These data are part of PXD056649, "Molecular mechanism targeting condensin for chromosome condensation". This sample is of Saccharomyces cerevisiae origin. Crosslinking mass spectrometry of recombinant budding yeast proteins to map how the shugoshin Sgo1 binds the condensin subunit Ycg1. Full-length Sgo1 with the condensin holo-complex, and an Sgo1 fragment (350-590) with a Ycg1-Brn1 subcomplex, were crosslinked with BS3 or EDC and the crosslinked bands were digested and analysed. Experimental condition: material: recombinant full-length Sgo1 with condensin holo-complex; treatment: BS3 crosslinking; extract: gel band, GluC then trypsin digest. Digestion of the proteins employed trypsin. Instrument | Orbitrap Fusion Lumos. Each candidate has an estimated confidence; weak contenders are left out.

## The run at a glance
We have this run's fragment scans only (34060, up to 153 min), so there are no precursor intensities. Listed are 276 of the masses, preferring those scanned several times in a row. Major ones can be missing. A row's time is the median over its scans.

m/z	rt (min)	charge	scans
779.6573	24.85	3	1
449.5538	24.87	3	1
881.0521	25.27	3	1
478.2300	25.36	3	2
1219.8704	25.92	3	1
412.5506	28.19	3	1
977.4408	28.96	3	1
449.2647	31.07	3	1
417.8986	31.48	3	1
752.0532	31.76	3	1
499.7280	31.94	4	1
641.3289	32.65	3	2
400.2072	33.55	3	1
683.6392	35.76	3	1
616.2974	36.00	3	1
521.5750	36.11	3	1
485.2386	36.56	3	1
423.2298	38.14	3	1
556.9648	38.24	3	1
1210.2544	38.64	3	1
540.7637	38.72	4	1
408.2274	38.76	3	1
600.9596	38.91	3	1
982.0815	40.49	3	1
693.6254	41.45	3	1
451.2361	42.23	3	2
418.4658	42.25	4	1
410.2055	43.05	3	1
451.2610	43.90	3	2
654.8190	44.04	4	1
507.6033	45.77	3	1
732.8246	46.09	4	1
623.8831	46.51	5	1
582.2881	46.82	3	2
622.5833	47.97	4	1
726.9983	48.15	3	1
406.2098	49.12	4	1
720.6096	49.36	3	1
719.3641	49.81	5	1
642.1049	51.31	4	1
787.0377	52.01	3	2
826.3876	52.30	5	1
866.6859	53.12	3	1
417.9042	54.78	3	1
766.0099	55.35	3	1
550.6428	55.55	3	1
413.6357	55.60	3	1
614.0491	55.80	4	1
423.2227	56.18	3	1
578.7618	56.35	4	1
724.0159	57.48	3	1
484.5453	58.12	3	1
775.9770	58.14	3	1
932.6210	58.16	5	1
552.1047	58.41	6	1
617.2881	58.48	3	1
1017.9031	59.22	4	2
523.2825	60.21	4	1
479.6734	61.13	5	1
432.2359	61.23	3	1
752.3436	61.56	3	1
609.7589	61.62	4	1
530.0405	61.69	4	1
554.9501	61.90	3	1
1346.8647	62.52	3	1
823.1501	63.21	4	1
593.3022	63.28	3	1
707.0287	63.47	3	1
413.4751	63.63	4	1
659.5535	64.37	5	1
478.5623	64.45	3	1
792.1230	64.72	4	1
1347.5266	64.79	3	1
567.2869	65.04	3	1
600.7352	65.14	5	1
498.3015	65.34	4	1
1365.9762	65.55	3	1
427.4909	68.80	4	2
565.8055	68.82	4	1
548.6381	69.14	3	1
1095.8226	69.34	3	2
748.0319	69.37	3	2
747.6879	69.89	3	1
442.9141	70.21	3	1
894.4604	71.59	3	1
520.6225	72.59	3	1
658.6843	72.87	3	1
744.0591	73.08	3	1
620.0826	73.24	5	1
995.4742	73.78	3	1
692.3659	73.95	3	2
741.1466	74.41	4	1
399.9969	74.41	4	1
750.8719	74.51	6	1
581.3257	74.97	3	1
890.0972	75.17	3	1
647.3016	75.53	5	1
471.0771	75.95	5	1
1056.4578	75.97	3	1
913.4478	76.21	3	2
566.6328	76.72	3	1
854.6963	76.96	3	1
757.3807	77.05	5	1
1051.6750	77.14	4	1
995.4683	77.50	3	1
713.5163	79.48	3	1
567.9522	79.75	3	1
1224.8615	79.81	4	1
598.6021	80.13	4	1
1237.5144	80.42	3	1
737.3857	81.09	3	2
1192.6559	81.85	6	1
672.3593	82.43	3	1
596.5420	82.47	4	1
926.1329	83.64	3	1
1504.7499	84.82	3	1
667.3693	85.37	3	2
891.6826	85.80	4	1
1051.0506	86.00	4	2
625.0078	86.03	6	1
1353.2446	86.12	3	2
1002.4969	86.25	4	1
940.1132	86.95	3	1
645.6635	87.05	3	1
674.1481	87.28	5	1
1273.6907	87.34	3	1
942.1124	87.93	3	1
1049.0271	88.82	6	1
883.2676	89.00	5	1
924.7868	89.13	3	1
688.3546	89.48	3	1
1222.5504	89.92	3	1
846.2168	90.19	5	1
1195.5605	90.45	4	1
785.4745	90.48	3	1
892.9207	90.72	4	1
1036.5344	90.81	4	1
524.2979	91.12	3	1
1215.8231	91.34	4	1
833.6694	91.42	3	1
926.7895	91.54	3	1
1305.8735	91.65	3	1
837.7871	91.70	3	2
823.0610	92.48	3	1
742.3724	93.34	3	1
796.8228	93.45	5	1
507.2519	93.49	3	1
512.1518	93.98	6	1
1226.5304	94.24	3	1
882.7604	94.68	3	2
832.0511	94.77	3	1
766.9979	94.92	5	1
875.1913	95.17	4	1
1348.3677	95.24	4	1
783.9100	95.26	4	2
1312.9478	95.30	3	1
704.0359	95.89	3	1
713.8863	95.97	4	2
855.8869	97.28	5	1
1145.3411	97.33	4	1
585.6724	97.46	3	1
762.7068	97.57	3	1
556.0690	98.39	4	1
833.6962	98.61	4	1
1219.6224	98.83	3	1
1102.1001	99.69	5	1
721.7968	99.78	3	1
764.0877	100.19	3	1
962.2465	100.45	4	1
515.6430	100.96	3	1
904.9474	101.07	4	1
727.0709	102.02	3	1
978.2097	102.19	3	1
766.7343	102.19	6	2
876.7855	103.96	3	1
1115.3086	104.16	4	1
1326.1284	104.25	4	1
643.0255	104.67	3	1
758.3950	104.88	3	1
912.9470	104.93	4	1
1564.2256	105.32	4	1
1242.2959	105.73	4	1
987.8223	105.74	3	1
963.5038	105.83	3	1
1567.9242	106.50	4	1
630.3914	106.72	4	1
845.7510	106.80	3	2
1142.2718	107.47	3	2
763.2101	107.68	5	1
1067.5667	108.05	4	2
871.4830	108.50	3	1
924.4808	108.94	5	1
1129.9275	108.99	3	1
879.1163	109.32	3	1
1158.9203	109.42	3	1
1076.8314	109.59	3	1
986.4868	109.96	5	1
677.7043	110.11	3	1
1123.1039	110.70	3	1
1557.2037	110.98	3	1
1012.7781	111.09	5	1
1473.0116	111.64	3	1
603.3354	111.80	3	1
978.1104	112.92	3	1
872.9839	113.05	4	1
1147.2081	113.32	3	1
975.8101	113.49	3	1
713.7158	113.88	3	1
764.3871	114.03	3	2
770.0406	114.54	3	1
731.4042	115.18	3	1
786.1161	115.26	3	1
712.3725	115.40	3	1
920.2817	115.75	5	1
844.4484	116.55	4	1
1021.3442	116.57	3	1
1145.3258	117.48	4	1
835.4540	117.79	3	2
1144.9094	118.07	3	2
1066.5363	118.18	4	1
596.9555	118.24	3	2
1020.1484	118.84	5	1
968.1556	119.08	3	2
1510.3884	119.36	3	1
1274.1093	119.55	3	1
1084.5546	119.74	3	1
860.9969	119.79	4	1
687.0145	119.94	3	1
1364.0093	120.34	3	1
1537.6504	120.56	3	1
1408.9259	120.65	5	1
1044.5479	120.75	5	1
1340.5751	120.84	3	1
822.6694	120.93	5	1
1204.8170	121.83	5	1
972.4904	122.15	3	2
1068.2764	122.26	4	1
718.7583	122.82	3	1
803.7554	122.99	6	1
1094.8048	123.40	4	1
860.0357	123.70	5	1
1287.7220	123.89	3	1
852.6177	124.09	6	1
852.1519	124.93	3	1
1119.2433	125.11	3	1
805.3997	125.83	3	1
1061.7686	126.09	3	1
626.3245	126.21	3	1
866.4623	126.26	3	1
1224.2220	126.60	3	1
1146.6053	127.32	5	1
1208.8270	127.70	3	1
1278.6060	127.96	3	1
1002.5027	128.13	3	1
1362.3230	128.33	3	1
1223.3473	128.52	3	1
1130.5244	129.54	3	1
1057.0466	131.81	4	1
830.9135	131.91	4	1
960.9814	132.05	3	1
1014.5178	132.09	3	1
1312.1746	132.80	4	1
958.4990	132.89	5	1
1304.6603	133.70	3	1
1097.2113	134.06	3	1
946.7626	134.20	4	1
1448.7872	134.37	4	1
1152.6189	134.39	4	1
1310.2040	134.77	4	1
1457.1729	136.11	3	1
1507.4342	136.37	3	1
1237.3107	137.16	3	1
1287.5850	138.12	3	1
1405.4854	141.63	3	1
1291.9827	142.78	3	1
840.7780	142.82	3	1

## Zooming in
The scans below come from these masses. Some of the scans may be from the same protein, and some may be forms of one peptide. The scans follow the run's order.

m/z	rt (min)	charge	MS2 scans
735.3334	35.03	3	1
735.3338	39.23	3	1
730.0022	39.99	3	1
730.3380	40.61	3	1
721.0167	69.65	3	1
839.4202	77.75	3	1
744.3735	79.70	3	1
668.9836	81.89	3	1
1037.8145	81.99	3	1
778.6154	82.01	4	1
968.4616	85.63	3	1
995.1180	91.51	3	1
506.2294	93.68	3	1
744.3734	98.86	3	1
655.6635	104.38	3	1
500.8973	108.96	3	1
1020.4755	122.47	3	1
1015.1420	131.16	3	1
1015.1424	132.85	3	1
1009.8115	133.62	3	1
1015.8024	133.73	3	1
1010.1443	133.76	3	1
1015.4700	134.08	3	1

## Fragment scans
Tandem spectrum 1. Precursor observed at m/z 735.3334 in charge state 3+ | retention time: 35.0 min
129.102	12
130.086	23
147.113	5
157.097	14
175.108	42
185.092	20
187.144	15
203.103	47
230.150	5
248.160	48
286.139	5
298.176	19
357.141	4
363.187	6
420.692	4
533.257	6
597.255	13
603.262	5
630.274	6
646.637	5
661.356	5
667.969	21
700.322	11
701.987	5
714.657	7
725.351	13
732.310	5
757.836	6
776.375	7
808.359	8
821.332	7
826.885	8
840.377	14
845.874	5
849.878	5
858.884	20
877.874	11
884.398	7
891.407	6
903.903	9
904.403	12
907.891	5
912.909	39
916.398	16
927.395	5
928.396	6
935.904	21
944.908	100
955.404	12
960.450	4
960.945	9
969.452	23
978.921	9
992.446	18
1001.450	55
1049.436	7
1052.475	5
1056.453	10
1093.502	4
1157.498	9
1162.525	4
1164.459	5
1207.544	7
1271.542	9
Candidate sequences:
#1 TTIGDTTDKNTTDDKSM[Oxidation]DTK, 0.99
Source protein: Condensin complex subunit 2 (BRN1, P38170)
Annotated peaks:
mz,ion
129.102,y1-H2O
130.086,y1-NH3
147.113,y1
175.108,a2
185.092,b2-H2O
203.103,b2
230.150,y2-H2O
248.160,y2
286.139,IGD internal
298.176,b3-H2O
363.187,y3
420.692,y7++
533.257,y5-CH4SO
597.255,y5
630.274,y17+++
661.356,y6-CH4SO
667.969,y18+++
700.322,y12++
725.351,y6
757.836,y13++
776.375,y7-CH4SO
808.359,y14++
826.885,y15-CH4SO++
840.377,y7
849.878,y15-H2O++
858.884,y15++
884.398,y16-CH4SO++
891.407,y8-CH4SO
907.891,y16-NH3++
912.909,y17-CH4SO++
916.398,y16++
935.904,y17-H2O++
944.908,y17++
955.404,y8
969.452,y18-CH4SO++
978.921,b18++
992.446,y18-H2O++
1001.450,y18++
1056.453,y9
1093.502,y10-CH4SO
1157.498,y10
1207.544,y11-CH4SO
1271.542,y11

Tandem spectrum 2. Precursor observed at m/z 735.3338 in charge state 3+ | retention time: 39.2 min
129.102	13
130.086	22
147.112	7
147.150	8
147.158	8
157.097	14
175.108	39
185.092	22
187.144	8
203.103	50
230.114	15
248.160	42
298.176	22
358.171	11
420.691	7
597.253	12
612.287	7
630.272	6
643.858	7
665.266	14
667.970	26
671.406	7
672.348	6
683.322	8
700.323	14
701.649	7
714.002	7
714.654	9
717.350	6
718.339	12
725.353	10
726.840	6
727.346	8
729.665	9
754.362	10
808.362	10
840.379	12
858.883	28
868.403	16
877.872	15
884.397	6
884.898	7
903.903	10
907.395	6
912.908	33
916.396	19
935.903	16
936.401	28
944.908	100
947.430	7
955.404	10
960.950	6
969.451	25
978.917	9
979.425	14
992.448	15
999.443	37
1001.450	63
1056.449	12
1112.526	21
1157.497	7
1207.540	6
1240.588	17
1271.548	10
The same precursor as scan 1, but 4 min later. The peaks in common include that scan's y12++, y14++, y15++, y16++, y17++, y17+++, y18++ and y18+++.
Candidate sequences:
#1 TTIGDTTDKNTTDDKSM[Oxidation]DTK, 0.99
Source protein: Condensin complex subunit 2 (BRN1, P38170)
Annotated peaks:
mz,ion
129.102,y1-H2O
130.086,y1-NH3
147.112,y1
175.108,a2
185.092,b2-H2O
203.103,b2
248.160,y2
298.176,b3-H2O
358.171,DKN internal
420.691,y7++
597.253,y5
630.272,y17+++
667.970,y18+++
700.323,y12++
701.649,y19+++
714.002,precursor-CH4SO+++
725.353,y6
729.665,precursor-NH3+++
808.362,y14++
840.379,y7
858.883,y15++
884.397,y16-CH4SO++
884.898,y16-CH4SO++ 13C
907.395,y16-H2O++
912.908,y17-CH4SO++
916.396,y16++
935.903,y17-H2O++
936.401,y17-NH3++
944.908,y17++
955.404,y8
969.451,y18-CH4SO++
978.917,b18++
979.425,b18++ 13C
992.448,y18-H2O++
1001.450,y18++
1056.449,y9
1157.497,y10
1207.540,y11-CH4SO
1271.548,y11

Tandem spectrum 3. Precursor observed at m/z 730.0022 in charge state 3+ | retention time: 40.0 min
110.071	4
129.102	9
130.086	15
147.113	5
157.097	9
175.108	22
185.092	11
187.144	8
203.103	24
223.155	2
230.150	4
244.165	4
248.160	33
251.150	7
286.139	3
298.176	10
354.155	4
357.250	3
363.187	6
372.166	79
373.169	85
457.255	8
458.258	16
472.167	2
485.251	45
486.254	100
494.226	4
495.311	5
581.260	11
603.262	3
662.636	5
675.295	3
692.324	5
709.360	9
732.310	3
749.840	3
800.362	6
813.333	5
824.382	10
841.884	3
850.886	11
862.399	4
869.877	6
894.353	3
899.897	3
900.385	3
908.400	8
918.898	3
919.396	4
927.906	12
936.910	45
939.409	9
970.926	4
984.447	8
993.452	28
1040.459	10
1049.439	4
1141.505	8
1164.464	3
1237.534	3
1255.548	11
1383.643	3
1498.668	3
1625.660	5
Against scan 1, this peptide measures about 15.99 Da lighter. The peaks in common include that scan's b2, y1, y2 and y3. Shifted by that mass, divided by the ion's charge: scan 1's b18++ to 970.926, y5 to 581.260, y6 to 709.360, y7 to 824.382, y8 to 939.409.
Candidate sequences:
#1 TTIGDTTDKNTTDDKSMDTK, 0.99
Source protein: Condensin complex subunit 2 (BRN1, P38170)
Annotated peaks:
mz,ion
129.102,y1-H2O
130.086,y1-NH3
147.113,y1
175.108,a2
185.092,b2-H2O
203.103,b2
230.150,y2-H2O
248.160,y2
286.139,IGD internal
298.176,b3-H2O
363.187,y3
494.226,y4
581.260,y5
662.636,y18+++
692.324,y12++
709.360,y6
749.840,y13++
800.362,y14++
824.382,y7
841.884,y15-H2O++
850.886,y15++
908.400,y16++
927.906,y17-H2O++
936.910,y17++
939.409,y8
970.926,b18++
984.447,y18-H2O++
993.452,y18++
1040.459,y9
1141.505,y10
1237.534,y11-H2O
1255.548,y11
1383.643,y12
1498.668,y13

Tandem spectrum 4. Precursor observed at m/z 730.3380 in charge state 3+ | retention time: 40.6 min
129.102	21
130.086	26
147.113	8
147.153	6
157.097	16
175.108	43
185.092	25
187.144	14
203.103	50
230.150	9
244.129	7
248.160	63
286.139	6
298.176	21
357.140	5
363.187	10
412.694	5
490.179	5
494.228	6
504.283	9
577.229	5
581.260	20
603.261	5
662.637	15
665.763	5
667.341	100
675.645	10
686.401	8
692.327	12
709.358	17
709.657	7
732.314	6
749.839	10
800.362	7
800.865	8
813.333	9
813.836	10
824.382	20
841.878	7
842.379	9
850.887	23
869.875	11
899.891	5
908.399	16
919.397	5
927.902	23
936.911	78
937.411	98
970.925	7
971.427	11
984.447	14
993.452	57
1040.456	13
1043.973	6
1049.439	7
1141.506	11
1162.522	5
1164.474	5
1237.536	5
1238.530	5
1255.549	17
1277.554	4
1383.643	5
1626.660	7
Candidate sequences:
#1 TTIGDTTDKNTTDDKSMDTK at M+1, 0.99
Source protein: Condensin complex subunit 2 (BRN1, P38170)
Annotated peaks:
mz,ion
129.102,y1-H2O
130.086,y1-NH3
147.113,y1
175.108,a2
185.092,b2-H2O
203.103,b2
230.150,y2-H2O
244.129,DK internal
248.160,y2
286.139,IGD internal
298.176,b3-H2O
363.187,y3
412.694,y7++
494.228,y4
581.260,y5
662.637,y18+++
692.327,y12++
709.358,y6
749.839,y13++
800.362,y14++
800.865,y14++ 13C
824.382,y7
841.878,y15-H2O++
842.379,y15-NH3++
850.887,y15++
899.891,y16-NH3++
908.399,y16++
927.902,y17-H2O++
936.911,y17++
937.411,y17++ 13C
970.925,b18++
971.427,b18++ 13C
984.447,y18-H2O++
993.452,y18++
1040.456,y9
1043.973,y19++
1141.506,y10
1237.536,y11-H2O
1238.530,y11-NH3
1255.549,y11
1383.643,y12

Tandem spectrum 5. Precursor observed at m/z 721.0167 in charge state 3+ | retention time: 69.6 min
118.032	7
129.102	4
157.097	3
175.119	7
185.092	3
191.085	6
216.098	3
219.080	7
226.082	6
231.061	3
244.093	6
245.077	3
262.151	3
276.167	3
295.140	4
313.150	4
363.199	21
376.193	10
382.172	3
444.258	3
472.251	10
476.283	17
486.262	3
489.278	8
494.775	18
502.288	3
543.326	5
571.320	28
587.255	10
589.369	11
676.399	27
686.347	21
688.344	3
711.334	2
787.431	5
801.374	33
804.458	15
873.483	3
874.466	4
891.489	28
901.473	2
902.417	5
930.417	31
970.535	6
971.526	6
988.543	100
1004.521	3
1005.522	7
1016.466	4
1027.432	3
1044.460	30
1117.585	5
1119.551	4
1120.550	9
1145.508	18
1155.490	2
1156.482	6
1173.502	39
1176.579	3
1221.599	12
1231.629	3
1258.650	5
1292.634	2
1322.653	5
Candidate sequences:
#1 RDSLVDDENEPSQSLISTR, 0.99
Source protein: Condensin complex subunit 2 (BRN1, P38170)
Annotated peaks:
mz,ion
157.097,PS-CO internal
175.119,y1
185.092,PS internal
216.098,SQ internal
226.082,EN-H2O internal
231.061,DD internal
244.093,EN internal
245.077,DE internal
276.167,y2
295.140,PSQ-H2O internal
313.150,PSQ internal
363.199,y3
444.258,a4
472.251,b4
476.283,y4
486.262,y9-NH3++
494.775,y9++
543.326,a5
571.320,b5
587.255,b10++
589.369,y5
676.399,y6
686.347,b6
787.431,y7-NH3
801.374,b7
804.458,y7
873.483,y8-H2O
874.466,y8-NH3
891.489,y8
902.417,a8
930.417,b8
970.535,y9-H2O
988.543,y9
1016.466,a9
1027.432,b9-NH3
1044.460,b9
1117.585,y10
1145.508,a10
1155.490,b10-H2O
1156.482,b10-NH3
1173.502,b10
1231.629,y11

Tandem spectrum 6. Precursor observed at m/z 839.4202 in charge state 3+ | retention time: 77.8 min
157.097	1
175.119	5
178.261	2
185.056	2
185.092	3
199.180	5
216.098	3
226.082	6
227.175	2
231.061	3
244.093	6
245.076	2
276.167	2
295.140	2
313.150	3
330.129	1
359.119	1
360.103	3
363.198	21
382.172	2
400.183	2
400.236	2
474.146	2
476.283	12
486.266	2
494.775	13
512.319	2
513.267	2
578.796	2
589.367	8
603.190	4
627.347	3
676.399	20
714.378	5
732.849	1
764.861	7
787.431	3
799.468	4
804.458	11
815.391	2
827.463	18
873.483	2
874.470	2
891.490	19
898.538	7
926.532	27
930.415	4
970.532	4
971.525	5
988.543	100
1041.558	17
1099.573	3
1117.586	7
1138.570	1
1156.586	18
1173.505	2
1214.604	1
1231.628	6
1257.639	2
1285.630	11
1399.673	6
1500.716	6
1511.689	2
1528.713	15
Relative to scan 5, the neutral mass is about 355.21 Da heavier. Recurring here: scan 5's y5, y6, y7, y8, y9, y9++, y10 and y11. Shifted by that mass: scan 5's b4 to 827.463 (b7 here), b5 to 926.532 (b8 here), b6 to 1041.558 (b9 here), b7 to 1156.586 (b10 here), b8 to 1285.630 (b11 here).
Candidate sequences:
#1 LIERDSLVDDENEPSQSLISTR, 0.99
Source protein: Condensin complex subunit 2 (BRN1, P38170)
Annotated peaks:
mz,ion
157.097,PS-CO internal
175.119,y1
185.092,PS internal
199.180,a2
216.098,SQ internal
226.082,EN-H2O internal
227.175,b2
231.061,DD internal
244.093,EN internal
245.076,DE internal
276.167,y2
295.140,PSQ-H2O internal
313.150,PSQ internal
330.129,VDD internal
359.119,DEN internal
360.103,DDE internal
363.198,y3
400.183,PSQS internal
474.146,DDEN internal
476.283,y4
486.266,y9-NH3++
494.775,y9++
512.319,b4
513.267,PSQSL internal
578.796,b10++
589.367,y5
627.347,b5
676.399,y6
714.378,b6
764.861,b13++
787.431,y7-NH3
799.468,a7
804.458,y7
827.463,b7
873.483,y8-H2O
874.470,y8-NH3
891.490,y8
898.538,a8
926.532,b8
970.532,y9-H2O
971.525,y9-NH3
988.543,y9
1041.558,b9
1099.573,y10-H2O
1117.586,y10
1138.570,b10-H2O
1156.586,b10
1214.604,y11-NH3
1231.628,y11
1257.639,a11
1285.630,b11
1399.673,b12
1500.716,a13
1511.689,b13-NH3
1528.713,b13

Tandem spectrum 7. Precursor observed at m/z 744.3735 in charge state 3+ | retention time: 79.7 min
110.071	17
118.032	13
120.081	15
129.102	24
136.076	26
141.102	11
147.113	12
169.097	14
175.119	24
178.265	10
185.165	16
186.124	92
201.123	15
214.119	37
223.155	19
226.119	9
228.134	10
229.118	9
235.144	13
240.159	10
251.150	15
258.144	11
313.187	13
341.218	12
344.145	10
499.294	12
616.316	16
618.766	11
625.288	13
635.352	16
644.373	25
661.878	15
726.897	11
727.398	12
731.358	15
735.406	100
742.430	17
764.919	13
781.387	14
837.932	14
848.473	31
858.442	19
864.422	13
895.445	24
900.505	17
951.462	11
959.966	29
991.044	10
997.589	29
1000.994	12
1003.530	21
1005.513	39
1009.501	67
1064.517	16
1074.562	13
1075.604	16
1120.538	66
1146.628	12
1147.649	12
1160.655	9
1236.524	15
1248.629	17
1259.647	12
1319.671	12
Candidate sequences:
#1 NVVEDINQAKDFIENVNNR, 0.99
Source protein: Condensin complex subunit 2 (BRN1, P38170)
Annotated peaks:
mz,ion
120.081,immonium F
175.119,y1
186.124,a2
201.123,VE-CO internal
214.119,b2
228.134,IN internal
229.118,VE internal
313.187,b3
344.145,VED internal
616.316,y5
781.387,y13++
837.932,y14++
858.442,y7
895.445,y15++
951.462,y16-NH3++
959.966,y16++
1000.994,y17-NH3++
1005.513,y8
1009.501,y17++
1120.538,y9
1248.629,y10
1319.671,y11

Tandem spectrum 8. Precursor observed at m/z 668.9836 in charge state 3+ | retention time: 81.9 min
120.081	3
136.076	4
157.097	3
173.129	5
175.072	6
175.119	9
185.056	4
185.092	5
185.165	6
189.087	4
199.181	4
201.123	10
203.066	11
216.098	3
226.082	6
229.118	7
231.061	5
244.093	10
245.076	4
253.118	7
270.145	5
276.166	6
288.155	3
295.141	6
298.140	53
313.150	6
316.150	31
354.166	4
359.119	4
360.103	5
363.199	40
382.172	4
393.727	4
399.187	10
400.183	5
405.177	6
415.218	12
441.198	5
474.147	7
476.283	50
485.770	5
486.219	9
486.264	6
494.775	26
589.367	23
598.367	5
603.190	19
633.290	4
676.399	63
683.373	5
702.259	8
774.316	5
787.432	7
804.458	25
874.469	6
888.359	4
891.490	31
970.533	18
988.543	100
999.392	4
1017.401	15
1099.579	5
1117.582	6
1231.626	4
Relative to scan 5, the neutral mass is about 156.10 Da lighter. Shared peaks include that scan's y5, y6, y7, y8, y9, y9++, y10 and y11. Shifted by that mass: scan 5's b4 to 316.150 (b3 here), b5 to 415.218 (b4 here), b8 to 774.316 (b7 here), b9 to 888.359 (b8 here), b10 to 1017.401 (b9 here).
Candidate sequences:
#1 DSLVDDENEPSQSLISTR, 0.99
Source protein: Condensin complex subunit 2 (BRN1, P38170)
Annotated peaks:
mz,ion
157.097,PS-CO internal
173.129,SL-CO internal
175.072,a2
175.119,y1
185.056,b2-H2O
185.092,PS internal
189.087,ST internal
201.123,SL internal
203.066,b2
216.098,SQ internal
226.082,EN-H2O internal
231.061,DD internal
244.093,EN internal
245.076,DE internal
276.166,y2
288.155,a3
295.141,PSQ-H2O internal
298.140,b3-H2O
313.150,PSQ internal
316.150,b3
359.119,DEN internal
360.103,DDE internal
363.199,y3
393.727,y7-H2O++
400.183,PSQS internal
415.218,b4
474.147,DDEN internal
476.283,y4
485.770,y9-H2O++
486.264,y9-NH3++
494.775,y9++
589.367,y5
676.399,y6
774.316,b7
787.432,y7-NH3
804.458,y7
874.469,y8-NH3
888.359,b8
891.490,y8
970.533,y9-H2O
988.543,y9
999.392,b9-H2O
1017.401,b9
1099.579,y10-H2O
1117.582,y10
1231.626,y11

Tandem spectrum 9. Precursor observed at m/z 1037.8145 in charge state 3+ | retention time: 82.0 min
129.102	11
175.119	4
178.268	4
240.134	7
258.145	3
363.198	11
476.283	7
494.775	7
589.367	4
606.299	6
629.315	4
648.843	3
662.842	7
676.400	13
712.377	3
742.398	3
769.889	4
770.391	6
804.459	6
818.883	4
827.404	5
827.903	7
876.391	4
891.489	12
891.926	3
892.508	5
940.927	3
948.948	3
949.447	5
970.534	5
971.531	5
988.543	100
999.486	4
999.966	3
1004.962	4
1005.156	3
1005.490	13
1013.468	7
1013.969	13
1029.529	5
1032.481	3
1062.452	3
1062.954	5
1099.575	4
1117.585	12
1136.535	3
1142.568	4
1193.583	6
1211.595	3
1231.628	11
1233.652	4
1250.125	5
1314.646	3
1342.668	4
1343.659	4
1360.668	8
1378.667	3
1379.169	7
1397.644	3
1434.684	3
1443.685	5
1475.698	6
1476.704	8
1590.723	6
Against scan 6, this peptide measures about 595.18 Da heavier. The peaks in common include scan 6's y5, y6, y7, y8, y9, y9++, y10 and y11. Moved by the same mass, divided by the ion's charge: scan 6's b10++ to 876.391 (b14++ here), b13++ to 1062.452 (b17++ here).
Candidate sequences:
#1 KEEELIERDS[Phospho]LVDDENEPSQSLISTR, 0.99
Source protein: Condensin complex subunit 2 (BRN1, P38170)
Annotated peaks:
mz,ion
175.119,y1
240.134,b2-H2O
258.145,b2
363.198,y3
476.283,y4
494.775,y9++
589.367,y5
606.299,b10-H3PO4++
629.315,b5
662.842,b11-H3PO4++
676.400,y6
712.377,b12-H3PO4++
742.398,b6
769.889,b13-H3PO4++
770.391,b13-H3PO4++ 13C
804.459,y7
818.883,b13++
827.404,b14-H3PO4++
827.903,b14-H3PO4++ 13C
876.391,b14++
891.489,y8
891.926,b15-H3PO4++
948.948,b16-H3PO4++
949.447,b16-H3PO4++ 13C
970.534,y9-H2O
971.531,y9-H2O 13C
988.543,y9
1005.156,precursor-H3PO4+++
1013.468,b17-H3PO4++
1013.969,b17-H3PO4++ 13C
1062.452,b17++
1062.954,b17++ 13C
1099.575,y10-H2O
1117.585,y10
1136.535,y20-H3PO4++
1142.568,b9
1211.595,b10-H3PO4
1231.628,y11
1342.668,y12-H2O
1360.668,y12
1378.667,y24-H3PO4++
1379.169,y24-H3PO4++ 13C
1475.698,y13
1476.704,y13 13C
1590.723,y14

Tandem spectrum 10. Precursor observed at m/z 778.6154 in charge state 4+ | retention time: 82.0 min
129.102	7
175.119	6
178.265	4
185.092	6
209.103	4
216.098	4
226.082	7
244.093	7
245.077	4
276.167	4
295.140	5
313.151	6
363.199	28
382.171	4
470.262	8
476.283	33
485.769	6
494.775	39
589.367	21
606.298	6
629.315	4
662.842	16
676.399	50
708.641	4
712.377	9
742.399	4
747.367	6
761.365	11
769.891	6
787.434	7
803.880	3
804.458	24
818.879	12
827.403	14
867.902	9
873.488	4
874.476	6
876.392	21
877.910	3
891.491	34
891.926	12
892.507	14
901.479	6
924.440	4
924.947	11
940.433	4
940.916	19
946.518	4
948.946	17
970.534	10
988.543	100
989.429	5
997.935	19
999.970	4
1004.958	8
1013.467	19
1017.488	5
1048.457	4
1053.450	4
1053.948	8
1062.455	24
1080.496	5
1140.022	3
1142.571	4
The same neutral mass as scan 9, in a different charge state and at about the same time. Shared peaks include that scan's y3, y4, y5, y6, y7, y8, y9 and y9++.
Candidate sequences:
#1 KEEELIERDS[Phospho]LVDDENEPSQSLISTR, 0.98
Source protein: Condensin complex subunit 2 (BRN1, P38170)
Annotated peaks:
mz,ion
175.119,y1
185.092,b3-H2O++
216.098,SQ internal
226.082,EN-H2O internal
244.093,EN internal
245.077,DE internal
276.167,y2
295.140,PSQ-H2O internal
313.151,PSQ internal
363.199,y3
476.283,y4
485.769,y9-H2O++
494.775,y9++
589.367,y5
606.298,b10-H3PO4++
629.315,b5
662.842,b11-H3PO4++
676.399,y6
708.641,b17+++
712.377,b12-H3PO4++
742.399,b6
761.365,b12++
769.891,b13-H3PO4++
787.434,y7-NH3
804.458,y7
818.879,b13++
827.403,b14-H3PO4++
873.488,y8-H2O
876.392,b14++
891.491,y8
891.926,b15-H3PO4++
940.916,b15++
948.946,b16-H3PO4++
970.534,y9-H2O
988.543,y9
989.429,b16-NH3++
997.935,b16++
1013.467,b17-H3PO4++
1053.450,b17-H2O++
1053.948,b17-NH3++
1062.455,b17++
1142.571,b9

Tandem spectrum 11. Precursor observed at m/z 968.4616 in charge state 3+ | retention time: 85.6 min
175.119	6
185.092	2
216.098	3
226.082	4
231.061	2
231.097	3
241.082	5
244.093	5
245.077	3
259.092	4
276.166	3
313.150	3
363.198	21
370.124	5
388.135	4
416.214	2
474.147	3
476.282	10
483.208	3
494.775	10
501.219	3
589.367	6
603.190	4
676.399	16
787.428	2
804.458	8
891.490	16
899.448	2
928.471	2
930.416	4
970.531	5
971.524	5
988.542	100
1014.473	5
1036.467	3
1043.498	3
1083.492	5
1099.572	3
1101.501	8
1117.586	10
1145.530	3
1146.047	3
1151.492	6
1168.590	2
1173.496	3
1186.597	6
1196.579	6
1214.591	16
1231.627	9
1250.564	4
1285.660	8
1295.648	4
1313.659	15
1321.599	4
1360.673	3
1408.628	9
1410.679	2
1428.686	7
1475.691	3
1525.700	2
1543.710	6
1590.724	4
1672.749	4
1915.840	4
Compared with scan 6, this peptide measures about 387.12 Da heavier. Recurring here: that scan's y5, y6, y7, y8, y9, y9++, y10 and y11. Moved by the same mass: that scan's b4 to 899.448 (b7 here), b5 to 1014.473 (b8 here), b6 to 1101.501 (b9 here), b7 to 1214.591 (b10 here), b8 to 1313.659 (b11 here).
Candidate sequences:
#1 EEELIERDSLVDDENEPSQSLISTR, 0.99
Source protein: Condensin complex subunit 2 (BRN1, P38170)
Annotated peaks:
mz,ion
175.119,y1
185.092,PS internal
216.098,SQ internal
226.082,EN-H2O internal
231.061,DD internal
231.097,a2
241.082,b2-H2O
244.093,EN internal
245.077,DE internal
259.092,b2
276.166,y2
313.150,PSQ internal
363.198,y3
370.124,b3-H2O
388.135,b3
416.214,SQSL internal
474.147,DDEN internal
476.282,y4
483.208,b4-H2O
494.775,y9++
501.219,b4
589.367,y5
676.399,y6
787.428,y7-NH3
804.458,y7
891.490,y8
899.448,b7
970.531,y9-H2O
971.524,y9-NH3
988.542,y9
1014.473,b8
1083.492,b9-H2O
1099.572,y10-H2O
1101.501,b9
1117.586,y10
1186.597,a10
1196.579,b10-H2O
1214.591,b10
1231.627,y11
1285.660,a11
1295.648,b11-H2O
1313.659,b11
1360.673,y12
1410.679,b12-H2O
1428.686,b12
1475.691,y13
1525.700,b13-H2O
1543.710,b13
1590.724,y14
1672.749,b14
1915.840,b16

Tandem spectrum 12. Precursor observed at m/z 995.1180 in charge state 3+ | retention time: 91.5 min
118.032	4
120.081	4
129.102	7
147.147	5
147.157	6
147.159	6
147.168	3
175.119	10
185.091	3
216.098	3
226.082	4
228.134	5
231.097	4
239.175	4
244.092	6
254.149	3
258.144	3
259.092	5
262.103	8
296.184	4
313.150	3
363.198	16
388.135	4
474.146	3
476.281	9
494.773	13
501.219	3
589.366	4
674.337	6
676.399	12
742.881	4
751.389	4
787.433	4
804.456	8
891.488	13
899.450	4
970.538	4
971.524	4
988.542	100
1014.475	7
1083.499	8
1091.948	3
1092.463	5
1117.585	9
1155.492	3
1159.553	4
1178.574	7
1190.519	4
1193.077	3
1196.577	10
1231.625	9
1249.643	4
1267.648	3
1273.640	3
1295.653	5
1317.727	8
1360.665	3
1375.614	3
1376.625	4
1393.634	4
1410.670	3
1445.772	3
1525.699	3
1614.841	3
Relative to scan 11, the neutral mass is about 79.97 Da heavier. The peaks in common include that scan's y6, y7, y8, y9, y9++, y10, y11 and y12. Shifted by that mass: that scan's b11 to 1393.634.
Candidate sequences:
#1 EEELIERDS[Phospho]LVDDENEPSQSLISTR, 0.98
Source protein: Condensin complex subunit 2 (BRN1, P38170)
Annotated peaks:
mz,ion
175.119,y1
185.091,PS internal
216.098,SQ internal
226.082,EN-H2O internal
231.097,a2
244.092,EN internal
259.092,b2
313.150,PSQ internal
363.198,y3
388.135,b3
474.146,DDEN internal
476.281,y4
494.773,y9++
501.219,b4
589.366,y5
676.399,y6
787.433,y7-NH3
804.456,y7
891.488,y8
899.450,b7
970.538,y9-H2O
971.524,y9-NH3
988.542,y9
1014.475,b8
1083.499,b9-H3PO4
1117.585,y10
1193.077,y21-H3PO4++
1196.577,b10-H3PO4
1231.625,y11
1295.653,b11-H3PO4
1360.665,y12
1375.614,b11-H2O
1376.625,b11-H2O 13C
1393.634,b11
1410.670,b12-H3PO4
1525.699,b13-H3PO4

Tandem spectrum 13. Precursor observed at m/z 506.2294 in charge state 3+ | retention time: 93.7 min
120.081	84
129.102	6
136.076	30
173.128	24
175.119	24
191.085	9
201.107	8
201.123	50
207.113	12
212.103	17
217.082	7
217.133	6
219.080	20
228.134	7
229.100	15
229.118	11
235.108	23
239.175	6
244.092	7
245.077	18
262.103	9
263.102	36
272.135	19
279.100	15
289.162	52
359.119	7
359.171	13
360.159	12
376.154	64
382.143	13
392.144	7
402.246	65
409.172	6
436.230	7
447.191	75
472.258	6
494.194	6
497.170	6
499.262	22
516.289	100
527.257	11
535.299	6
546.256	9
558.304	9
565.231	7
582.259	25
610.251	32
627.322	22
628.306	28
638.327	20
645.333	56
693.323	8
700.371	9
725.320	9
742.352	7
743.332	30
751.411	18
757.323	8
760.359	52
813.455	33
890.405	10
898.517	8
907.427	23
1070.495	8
Candidate sequences:
#1 DLM[Oxidation]AYFDENLNR, 0.99
Source protein: Condensin complex subunit 2 (BRN1, P38170)
Annotated peaks:
mz,ion
120.081,immonium F
136.076,immonium Y
175.119,y1
191.085,M[Oxidation]A-CO internal
201.123,a2
207.113,AY-CO internal
217.082,DE-CO internal
219.080,M[Oxidation]A internal
228.134,NL internal
229.118,b2
235.108,AY internal
244.092,EN internal
245.077,DE internal
263.102,FD internal
272.135,y2-NH3
289.162,y2
359.119,DEN internal
376.154,b3
382.143,M[Oxidation]AY internal
392.144,FDE internal
402.246,y3
447.191,b4
499.262,y4-NH3
516.289,y4
546.256,b5-CH4SO
582.259,a5
610.251,b5
627.322,y5-H2O
628.306,y5-NH3
645.333,y5
693.323,b6-CH4SO
742.352,y6-H2O
743.332,y6-NH3
757.323,b6
760.359,y6
890.405,y7-NH3
907.427,y7
1070.495,y8

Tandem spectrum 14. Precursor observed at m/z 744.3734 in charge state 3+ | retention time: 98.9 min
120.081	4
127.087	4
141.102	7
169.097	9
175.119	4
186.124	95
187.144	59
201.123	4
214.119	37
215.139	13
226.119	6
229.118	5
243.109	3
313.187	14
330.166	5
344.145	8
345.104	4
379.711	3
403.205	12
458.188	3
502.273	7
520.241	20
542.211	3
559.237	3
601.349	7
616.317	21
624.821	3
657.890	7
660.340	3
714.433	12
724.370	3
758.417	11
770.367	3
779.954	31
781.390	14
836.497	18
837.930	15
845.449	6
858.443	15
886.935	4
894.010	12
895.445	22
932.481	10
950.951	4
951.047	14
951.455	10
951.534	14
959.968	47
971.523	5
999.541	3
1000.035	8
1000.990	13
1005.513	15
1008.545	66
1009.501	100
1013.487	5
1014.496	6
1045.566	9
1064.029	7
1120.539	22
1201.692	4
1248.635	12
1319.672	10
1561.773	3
Same precursor as scan 7, but 19 min later. Recurring here: that scan's y9, y10, y11, y13++, y14++, y15++, y16++ and y17++.
Candidate sequences:
#1 NVVEDINQAKDFIENVNNR, 0.99
Source protein: Condensin complex subunit 2 (BRN1, P38170)
Annotated peaks:
mz,ion
120.081,immonium F
175.119,y1
186.124,a2
201.123,VE-CO internal
214.119,b2
229.118,VE internal
243.109,NQ internal
313.187,b3
344.145,VED internal
403.205,y3
502.273,y4
616.317,y5
624.821,y10++
660.340,y11++
724.370,y12++
781.390,y13++
837.930,y14++
858.443,y7
886.935,y15-NH3++
895.445,y15++
951.455,y16-NH3++
959.968,y16++
1000.990,y17-NH3++
1005.513,y8
1009.501,y17++
1120.539,y9
1248.635,y10
1319.672,y11
1561.773,y13

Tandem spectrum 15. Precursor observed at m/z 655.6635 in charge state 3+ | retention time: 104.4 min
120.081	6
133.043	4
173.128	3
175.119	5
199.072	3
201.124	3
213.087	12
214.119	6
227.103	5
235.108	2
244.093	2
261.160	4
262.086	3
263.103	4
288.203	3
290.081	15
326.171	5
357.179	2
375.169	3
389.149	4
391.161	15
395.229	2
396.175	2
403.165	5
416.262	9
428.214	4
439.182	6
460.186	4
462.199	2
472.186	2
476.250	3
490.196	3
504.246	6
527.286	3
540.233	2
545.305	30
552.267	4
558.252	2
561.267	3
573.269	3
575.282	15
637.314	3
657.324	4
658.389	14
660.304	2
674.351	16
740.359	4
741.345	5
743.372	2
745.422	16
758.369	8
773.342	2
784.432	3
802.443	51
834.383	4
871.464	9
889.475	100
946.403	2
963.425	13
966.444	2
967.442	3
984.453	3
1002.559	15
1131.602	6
Candidate sequences:
#1 FDQIAVC[Carbamidomethyl]EISGSIEQLR, 0.99
Source protein: Condensin complex subunit 2 (BRN1, P38170)
Annotated peaks:
mz,ion
120.081,immonium F
133.043,immonium C(cam)
173.128,IS-CO internal
175.119,y1
201.124,IS internal
235.108,a2
244.093,DQ internal
262.086,C[Carbamidomethyl]E-CO internal
263.103,b2
288.203,y2
290.081,C[Carbamidomethyl]E internal
357.179,DQI internal
389.149,VC[Carbamidomethyl]E internal
391.161,b3
403.165,C[Carbamidomethyl]EI internal
416.262,y3
428.214,DQIA internal
460.186,AVC[Carbamidomethyl]E internal
476.250,a4
490.196,C[Carbamidomethyl]EIS internal
504.246,b4
545.305,y4
558.252,b5-NH3
575.282,b5
637.314,y11-H2O++
657.324,b6-NH3
658.389,y5
674.351,b6
745.422,y6
784.432,y7-H2O
802.443,y7
834.383,b7
871.464,y8-H2O
889.475,y8
946.403,b8-NH3
963.425,b8
1002.559,y9
1131.602,y10

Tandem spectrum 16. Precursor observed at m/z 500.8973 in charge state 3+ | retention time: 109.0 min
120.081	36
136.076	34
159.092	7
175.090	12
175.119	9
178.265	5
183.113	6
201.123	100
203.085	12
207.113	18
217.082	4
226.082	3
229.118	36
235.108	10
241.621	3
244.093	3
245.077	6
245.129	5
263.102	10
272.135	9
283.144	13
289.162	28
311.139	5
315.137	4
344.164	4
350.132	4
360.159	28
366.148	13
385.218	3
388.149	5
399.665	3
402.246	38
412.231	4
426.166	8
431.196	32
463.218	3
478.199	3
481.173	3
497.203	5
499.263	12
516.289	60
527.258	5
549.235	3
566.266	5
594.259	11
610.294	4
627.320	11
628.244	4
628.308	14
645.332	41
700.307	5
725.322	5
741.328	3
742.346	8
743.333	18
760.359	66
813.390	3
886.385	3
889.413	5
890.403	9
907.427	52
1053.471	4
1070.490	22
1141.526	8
Relative to scan 13, this peptide measures about 16.00 Da lighter. The peaks in common include scan 13's y1, y2, y3, y4, y5, y6, y7 and y8. Moved by the same mass: scan 13's b3 to 360.159, b4 to 431.196, b5 to 594.259, b6 to 741.328.
Candidate sequences:
#1 DLMAYFDENLNR, 0.99
Source protein: Condensin complex subunit 2 (BRN1, P38170)
Annotated peaks:
mz,ion
120.081,immonium F
136.076,immonium Y
175.090,MA-CO internal
175.119,y1
201.123,a2
203.085,MA internal
207.113,AY-CO internal
217.082,DE-CO internal
226.082,EN-H2O internal
229.118,b2
235.108,AY internal
244.093,EN internal
245.077,DE internal
263.102,FD internal
272.135,y2-NH3
283.144,YF-CO internal
289.162,y2
311.139,YF internal
360.159,b3
366.148,MAY internal
385.218,y3-NH3
402.246,y3
426.166,YFD internal
431.196,b4
497.203,AYFD internal
499.263,y4-NH3
516.289,y4
566.266,a5
594.259,b5
627.320,y5-H2O
628.308,y5-NH3
645.332,y5
741.328,b6
742.346,y6-H2O
743.333,y6-NH3
760.359,y6
889.413,y7-H2O
890.403,y7-NH3
907.427,y7
1053.471,y8-NH3
1070.490,y8
1141.526,y9

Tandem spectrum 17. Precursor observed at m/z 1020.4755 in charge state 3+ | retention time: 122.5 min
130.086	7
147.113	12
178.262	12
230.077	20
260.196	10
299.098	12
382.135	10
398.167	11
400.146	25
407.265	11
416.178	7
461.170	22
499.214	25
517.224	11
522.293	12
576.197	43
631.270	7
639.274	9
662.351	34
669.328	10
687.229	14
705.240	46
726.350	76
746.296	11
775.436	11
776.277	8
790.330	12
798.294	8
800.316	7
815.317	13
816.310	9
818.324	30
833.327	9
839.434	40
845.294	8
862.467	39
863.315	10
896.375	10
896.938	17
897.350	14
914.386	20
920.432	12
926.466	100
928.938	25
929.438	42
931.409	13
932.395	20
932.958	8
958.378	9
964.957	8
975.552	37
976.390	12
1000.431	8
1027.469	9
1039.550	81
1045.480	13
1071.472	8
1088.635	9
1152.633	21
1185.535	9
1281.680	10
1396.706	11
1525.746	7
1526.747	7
Candidate sequences:
#1 NDSTVNDSVISAPSM[Oxidation]EDEILSLGM[Oxidation]DFIK, 0.99
Source protein: Condensin complex subunit 2 (BRN1, P38170)
Annotated peaks:
mz,ion
130.086,y1-NH3
147.113,y1
230.077,b2
260.196,y2
299.098,b3-H2O
400.146,b4-H2O
407.265,y3
416.178,VNDS internal
461.170,PSM[Oxidation]E internal
499.214,b5-H2O
517.224,b5
522.293,y4
576.197,PSM[Oxidation]ED internal
631.270,b6
662.351,y6-CH4SO
669.328,y5
705.240,PSM[Oxidation]EDE internal
726.350,y6
746.296,b7
775.436,y7-CH4SO
815.317,b8-H2O
833.327,b8
839.434,y7
862.467,y8-CH4SO
896.938,y16-CH4SO++
914.386,b9-H2O
920.432,y16-NH3++
926.466,y8
928.938,y16++
929.438,y16++ 13C
932.395,b9
975.552,y9-CH4SO
1027.469,b10-H2O
1039.550,y9
1045.480,b10
1088.635,y10-CH4SO
1152.633,y10
1185.535,b12-H2O
1281.680,y11
1396.706,y12
1525.746,y13
1526.747,y13 13C

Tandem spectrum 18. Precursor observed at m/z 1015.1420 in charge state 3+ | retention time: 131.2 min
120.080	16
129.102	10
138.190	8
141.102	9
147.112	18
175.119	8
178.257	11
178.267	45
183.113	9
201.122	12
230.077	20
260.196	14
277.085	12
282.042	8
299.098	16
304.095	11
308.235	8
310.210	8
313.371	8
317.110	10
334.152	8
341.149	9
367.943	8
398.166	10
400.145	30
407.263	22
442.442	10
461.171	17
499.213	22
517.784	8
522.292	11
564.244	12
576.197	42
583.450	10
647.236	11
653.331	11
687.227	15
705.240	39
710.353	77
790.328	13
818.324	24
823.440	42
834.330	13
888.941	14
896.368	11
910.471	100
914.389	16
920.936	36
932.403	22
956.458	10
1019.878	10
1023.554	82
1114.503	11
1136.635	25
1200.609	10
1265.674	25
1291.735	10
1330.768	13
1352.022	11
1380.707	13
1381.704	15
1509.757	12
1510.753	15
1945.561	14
Relative to scan 17, the neutral mass is about 16.00 Da lighter. Shared peaks include that scan's b2, b9, y1, y2, y3 and y4. Shifted by that mass: that scan's y5 to 653.331, y6 to 710.353, y7 to 823.440, y8 to 910.471, y9 to 1023.554.
Candidate sequences:
#1 NDSTVNDSVISAPSM[Oxidation]EDEILSLGMDFIK, 0.99
Source protein: Condensin complex subunit 2 (BRN1, P38170)
Annotated peaks:
mz,ion
120.080,immonium F
129.102,y1-H2O
147.112,y1
183.113,TV-H2O internal
201.122,TV internal
230.077,b2
260.196,y2
277.085,M[Oxidation]E internal
299.098,b3-H2O
304.095,GMD internal
317.110,b3
400.145,b4-H2O
407.263,y3
461.171,PSM[Oxidation]E internal
499.213,b5-H2O
522.292,y4
576.197,PSM[Oxidation]ED internal
653.331,y5
705.240,PSM[Oxidation]EDE internal
710.353,y6
823.440,y7
888.941,y16-CH4SO++
910.471,y8
914.389,b9-H2O
920.936,y16++
932.403,b9
956.458,y17++
1023.554,y9
1114.503,b11-H2O
1136.635,y10
1265.674,y11
1380.707,y12
1381.704,y12 13C
1509.757,y13
1510.753,y13 13C

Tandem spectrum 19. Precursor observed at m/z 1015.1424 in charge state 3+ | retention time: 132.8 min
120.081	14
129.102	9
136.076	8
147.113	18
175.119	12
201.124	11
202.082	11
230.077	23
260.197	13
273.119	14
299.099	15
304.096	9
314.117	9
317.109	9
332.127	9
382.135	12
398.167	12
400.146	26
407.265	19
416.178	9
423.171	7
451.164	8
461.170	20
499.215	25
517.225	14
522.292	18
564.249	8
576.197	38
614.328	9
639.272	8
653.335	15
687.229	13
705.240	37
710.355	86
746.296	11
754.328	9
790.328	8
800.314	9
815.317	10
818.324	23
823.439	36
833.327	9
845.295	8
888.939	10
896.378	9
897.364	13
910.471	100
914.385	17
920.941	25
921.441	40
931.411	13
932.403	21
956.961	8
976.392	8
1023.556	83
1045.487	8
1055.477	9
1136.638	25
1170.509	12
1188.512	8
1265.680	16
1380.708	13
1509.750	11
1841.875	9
Same precursor as scan 18, but 2 min later. Recurring here: scan 18's y7, y8, y9, y10, y11, y12, y13 and y16++.
Candidate sequences:
#1 NDSTVNDSVISAPSM[Oxidation]EDEILSLGMDFIK, 0.98
Source protein: Condensin complex subunit 2 (BRN1, P38170)
Annotated peaks:
mz,ion
120.081,immonium F
129.102,y1-H2O
147.113,y1
201.124,TV internal
202.082,a2
230.077,b2
260.197,y2
299.099,b3-H2O
304.096,GMD internal
314.117,PSM[Oxidation]-H2O internal
317.109,b3
332.127,PSM[Oxidation] internal
400.146,b4-H2O
407.265,y3
416.178,VNDS internal
451.164,GMDF internal
461.170,PSM[Oxidation]E internal
499.215,b5-H2O
517.225,b5
522.292,y4
576.197,PSM[Oxidation]ED internal
653.335,y5
705.240,PSM[Oxidation]EDE internal
710.355,y6
746.296,b7
815.317,b8-H2O
823.439,y7
833.327,b8
888.939,y16-CH4SO++
910.471,y8
914.385,b9-H2O
920.941,y16++
921.441,y16++ 13C
932.403,b9
1023.556,y9
1045.487,b10
1136.638,y10
1265.680,y11
1380.708,y12
1509.750,y13

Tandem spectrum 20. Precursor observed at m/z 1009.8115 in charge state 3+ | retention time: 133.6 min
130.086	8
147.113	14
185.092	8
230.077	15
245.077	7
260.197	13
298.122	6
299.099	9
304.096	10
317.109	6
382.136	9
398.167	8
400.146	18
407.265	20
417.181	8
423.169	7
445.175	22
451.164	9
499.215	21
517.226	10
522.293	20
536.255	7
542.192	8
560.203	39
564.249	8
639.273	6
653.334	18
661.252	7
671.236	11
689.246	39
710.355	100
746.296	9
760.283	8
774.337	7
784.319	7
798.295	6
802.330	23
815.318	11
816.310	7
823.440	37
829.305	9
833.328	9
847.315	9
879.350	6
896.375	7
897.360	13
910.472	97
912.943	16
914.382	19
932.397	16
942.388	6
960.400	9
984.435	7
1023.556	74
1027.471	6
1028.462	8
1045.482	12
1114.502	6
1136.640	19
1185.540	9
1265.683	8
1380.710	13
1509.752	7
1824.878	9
Relative to scan 18, the neutral mass is about 15.99 Da lighter. Shared peaks include that scan's y6, y7, y8, y9, y10, y11, y12 and y13. Moved by the same mass, divided by the ion's charge: that scan's y16++ to 912.943.
Candidate sequences:
#1 NDSTVNDSVISAPSMEDEILSLGMDFIK, 0.99
Source protein: Condensin complex subunit 2 (BRN1, P38170)
Annotated peaks:
mz,ion
130.086,y1-NH3
147.113,y1
185.092,PS internal
230.077,b2
245.077,ED internal
260.197,y2
299.099,b3-H2O
304.096,GMD internal
317.109,b3
400.146,b4-H2O
407.265,y3
417.181,LGMD internal
445.175,PSME internal
451.164,GMDF internal
499.215,b5-H2O
517.226,b5
522.293,y4
560.203,PSMED internal
653.334,y5
689.246,PSMEDE internal
710.355,y6
746.296,b7
815.318,b8-H2O
823.440,y7
833.328,b8
910.472,y8
912.943,y16++
914.382,b9-H2O
932.397,b9
1023.556,y9
1027.471,b10-H2O
1028.462,b10-NH3
1045.482,b10
1114.502,b11-H2O
1136.640,y10
1185.540,b12-H2O
1265.683,y11
1380.710,y12
1509.752,y13
1824.878,y16

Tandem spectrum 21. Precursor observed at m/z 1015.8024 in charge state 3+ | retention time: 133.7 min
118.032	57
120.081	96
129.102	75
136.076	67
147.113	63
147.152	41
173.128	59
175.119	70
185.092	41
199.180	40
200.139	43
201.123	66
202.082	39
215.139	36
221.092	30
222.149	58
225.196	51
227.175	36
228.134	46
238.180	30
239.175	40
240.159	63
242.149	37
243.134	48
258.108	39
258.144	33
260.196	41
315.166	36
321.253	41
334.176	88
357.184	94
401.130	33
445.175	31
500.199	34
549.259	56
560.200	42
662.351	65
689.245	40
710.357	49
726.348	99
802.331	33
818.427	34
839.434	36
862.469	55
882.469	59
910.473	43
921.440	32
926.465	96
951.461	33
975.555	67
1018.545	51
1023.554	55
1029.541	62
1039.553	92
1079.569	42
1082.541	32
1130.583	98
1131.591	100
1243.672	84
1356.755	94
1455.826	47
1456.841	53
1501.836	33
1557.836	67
Candidate sequences:
#1 N[Deamidated]DSTVNDSVISAPSMEDEILSLGM[Oxidation]DFIK at M+1, 0.50
#2 NDSTVN[Deamidated]DSVISAPSMEDEILSLGM[Oxidation]DFIK at M+1, 0.05
Source protein: Condensin complex subunit 2 (BRN1, P38170), if the peptide is right
Annotated peaks, assuming the first:
mz,ion
120.081,immonium F
129.102,y1-H2O
147.113,y1
260.196,y2
401.130,b4-H2O
500.199,b5-H2O
662.351,y6-CH4SO
726.348,y6
839.434,y7
862.469,y8-CH4SO
926.465,y8
975.555,y9-CH4SO
1039.553,y9

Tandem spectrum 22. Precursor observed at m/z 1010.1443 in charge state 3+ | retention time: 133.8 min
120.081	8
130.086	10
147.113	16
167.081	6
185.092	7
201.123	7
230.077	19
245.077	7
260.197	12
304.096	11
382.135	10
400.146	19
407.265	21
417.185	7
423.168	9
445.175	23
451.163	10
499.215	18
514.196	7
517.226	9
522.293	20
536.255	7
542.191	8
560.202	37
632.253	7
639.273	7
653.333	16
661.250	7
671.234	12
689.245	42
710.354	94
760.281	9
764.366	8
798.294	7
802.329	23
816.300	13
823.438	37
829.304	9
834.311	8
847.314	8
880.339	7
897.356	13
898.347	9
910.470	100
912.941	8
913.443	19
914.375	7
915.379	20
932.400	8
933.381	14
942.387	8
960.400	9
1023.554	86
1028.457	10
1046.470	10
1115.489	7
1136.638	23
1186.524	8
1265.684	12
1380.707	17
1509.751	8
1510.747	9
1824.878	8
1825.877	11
Against scan 20, this peptide measures about 1.00 Da heavier. The peaks in common include that scan's y8, y9, y10, y11, y12, y13, y16 and y16++. Moved by the same mass: that scan's b8 to 834.311, b9 to 933.381, b10 to 1046.470.
Candidate sequences:
#1 NDSTVN[Deamidated]DSVISAPSMEDEILSLGMDFIK, 0.90
Source protein: Condensin complex subunit 2 (BRN1, P38170)
Annotated peaks:
mz,ion
120.081,immonium F
130.086,y1-NH3
147.113,y1
167.081,PS-H2O internal
185.092,PS internal
201.123,TV internal
230.077,b2
245.077,ED internal
260.197,y2
304.096,GMD internal
400.146,b4-H2O
407.265,y3
445.175,PSME internal
451.163,GMDF internal
499.215,b5-H2O
517.226,b5
522.293,y4
560.202,PSMED internal
632.253,b6
653.333,y5
689.245,PSMEDE internal
710.354,y6
816.300,b8-H2O
823.438,y7
834.311,b8
910.470,y8
912.941,y16++
933.381,b9
1023.554,y9
1028.457,b10-H2O
1046.470,b10
1115.489,b11-H2O
1136.638,y10
1186.524,b12-H2O
1265.684,y11
1380.707,y12
1509.751,y13
1510.747,y13 13C
1824.878,y16
1825.877,y16 13C

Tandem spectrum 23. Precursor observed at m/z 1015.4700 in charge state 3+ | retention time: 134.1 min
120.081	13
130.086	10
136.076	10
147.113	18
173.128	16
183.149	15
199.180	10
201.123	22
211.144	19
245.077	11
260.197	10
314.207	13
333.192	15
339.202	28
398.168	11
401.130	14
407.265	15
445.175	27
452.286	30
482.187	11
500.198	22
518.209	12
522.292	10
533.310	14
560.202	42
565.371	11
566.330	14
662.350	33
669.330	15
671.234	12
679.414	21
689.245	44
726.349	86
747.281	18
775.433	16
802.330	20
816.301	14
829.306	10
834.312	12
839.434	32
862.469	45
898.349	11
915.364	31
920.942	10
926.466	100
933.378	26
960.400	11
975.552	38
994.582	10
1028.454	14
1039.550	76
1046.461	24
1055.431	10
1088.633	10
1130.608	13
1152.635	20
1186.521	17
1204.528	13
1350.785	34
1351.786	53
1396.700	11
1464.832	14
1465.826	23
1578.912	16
Relative to scan 19, the neutral mass is about 0.98 Da heavier. Recurring here: that scan's y1, y2, y3, y4 and y16++. Shifted by that mass: scan 19's b5 to 518.209, b7 to 747.281, b8 to 834.312, b9 to 933.378, b10 to 1046.461.
Candidate sequences:
#1 N[Deamidated]DSTVNDSVISAPSMEDEILSLGM[Oxidation]DFIK, 0.98
Source protein: Condensin complex subunit 2 (BRN1, P38170)
Annotated peaks:
mz,ion
120.081,immonium F
130.086,y1-NH3
147.113,y1
173.128,TV-CO internal
201.123,TV internal
245.077,ED internal
260.197,y2
314.207,ILS internal
401.130,b4-H2O
407.265,y3
445.175,PSME internal
500.198,b5-H2O
518.209,b5
522.292,y4
560.202,PSMED internal
662.350,y6-CH4SO
669.330,y5
689.245,PSMEDE internal
726.349,y6
747.281,b7
775.433,y7-CH4SO
816.301,b8-H2O
834.312,b8
839.434,y7
862.469,y8-CH4SO
915.364,b9-H2O
920.942,y16++
926.466,y8
933.378,b9
975.552,y9-CH4SO
1028.454,b10-H2O
1039.550,y9
1046.461,b10
1088.633,y10-CH4SO
1152.635,y10
1186.521,b12-H2O
1204.528,b12
1396.700,y12

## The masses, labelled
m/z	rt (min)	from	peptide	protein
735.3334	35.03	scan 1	TTIGDTTDKNTTDDKSM[Oxidation]DTK	BRN1
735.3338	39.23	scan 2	TTIGDTTDKNTTDDKSM[Oxidation]DTK	BRN1
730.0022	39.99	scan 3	TTIGDTTDKNTTDDKSMDTK	BRN1
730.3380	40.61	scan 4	TTIGDTTDKNTTDDKSMDTK at M+1	BRN1
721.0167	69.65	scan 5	RDSLVDDENEPSQSLISTR	BRN1
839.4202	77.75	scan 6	LIERDSLVDDENEPSQSLISTR	BRN1
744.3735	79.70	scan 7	NVVEDINQAKDFIENVNNR	BRN1
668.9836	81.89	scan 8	DSLVDDENEPSQSLISTR	BRN1
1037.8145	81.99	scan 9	KEEELIERDS[Phospho]LVDDENEPSQSLISTR	BRN1
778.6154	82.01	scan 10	KEEELIERDS[Phospho]LVDDENEPSQSLISTR	BRN1
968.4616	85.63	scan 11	EEELIERDSLVDDENEPSQSLISTR	BRN1
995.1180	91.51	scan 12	EEELIERDS[Phospho]LVDDENEPSQSLISTR	BRN1
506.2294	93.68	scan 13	DLM[Oxidation]AYFDENLNR	BRN1
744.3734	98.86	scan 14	NVVEDINQAKDFIENVNNR	BRN1
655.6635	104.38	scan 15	FDQIAVC[Carbamidomethyl]EISGSIEQLR	BRN1
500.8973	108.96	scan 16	DLMAYFDENLNR	BRN1
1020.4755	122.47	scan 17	NDSTVNDSVISAPSM[Oxidation]EDEILSLGM[Oxidation]DFIK	BRN1
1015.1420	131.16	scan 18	NDSTVNDSVISAPSM[Oxidation]EDEILSLGMDFIK	BRN1
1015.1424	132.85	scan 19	NDSTVNDSVISAPSM[Oxidation]EDEILSLGMDFIK	BRN1
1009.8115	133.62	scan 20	NDSTVNDSVISAPSMEDEILSLGMDFIK	BRN1
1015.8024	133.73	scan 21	N[Deamidated]DSTVNDSVISAPSMEDEILSLGM[Oxidation]DFIK at M+1 (uncertain)	BRN1, if the peptide is right
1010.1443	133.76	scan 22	NDSTVN[Deamidated]DSVISAPSMEDEILSLGMDFIK	BRN1
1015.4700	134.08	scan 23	N[Deamidated]DSTVNDSVISAPSMEDEILSLGM[Oxidation]DFIK	BRN1

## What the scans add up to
- Scans 1, 2, 3, 4, 5, 6, 7, 8, 9, 10, 11, 12, 13, 14, 15, 16, 17, 18, 19, 20, 22 and 23: 10 peptides of Condensin complex subunit 2 (BRN1, P38170). These scans cover residues 236-325, 389-400 and 431-450 of its 754 residues. Scan 21 may belong here too.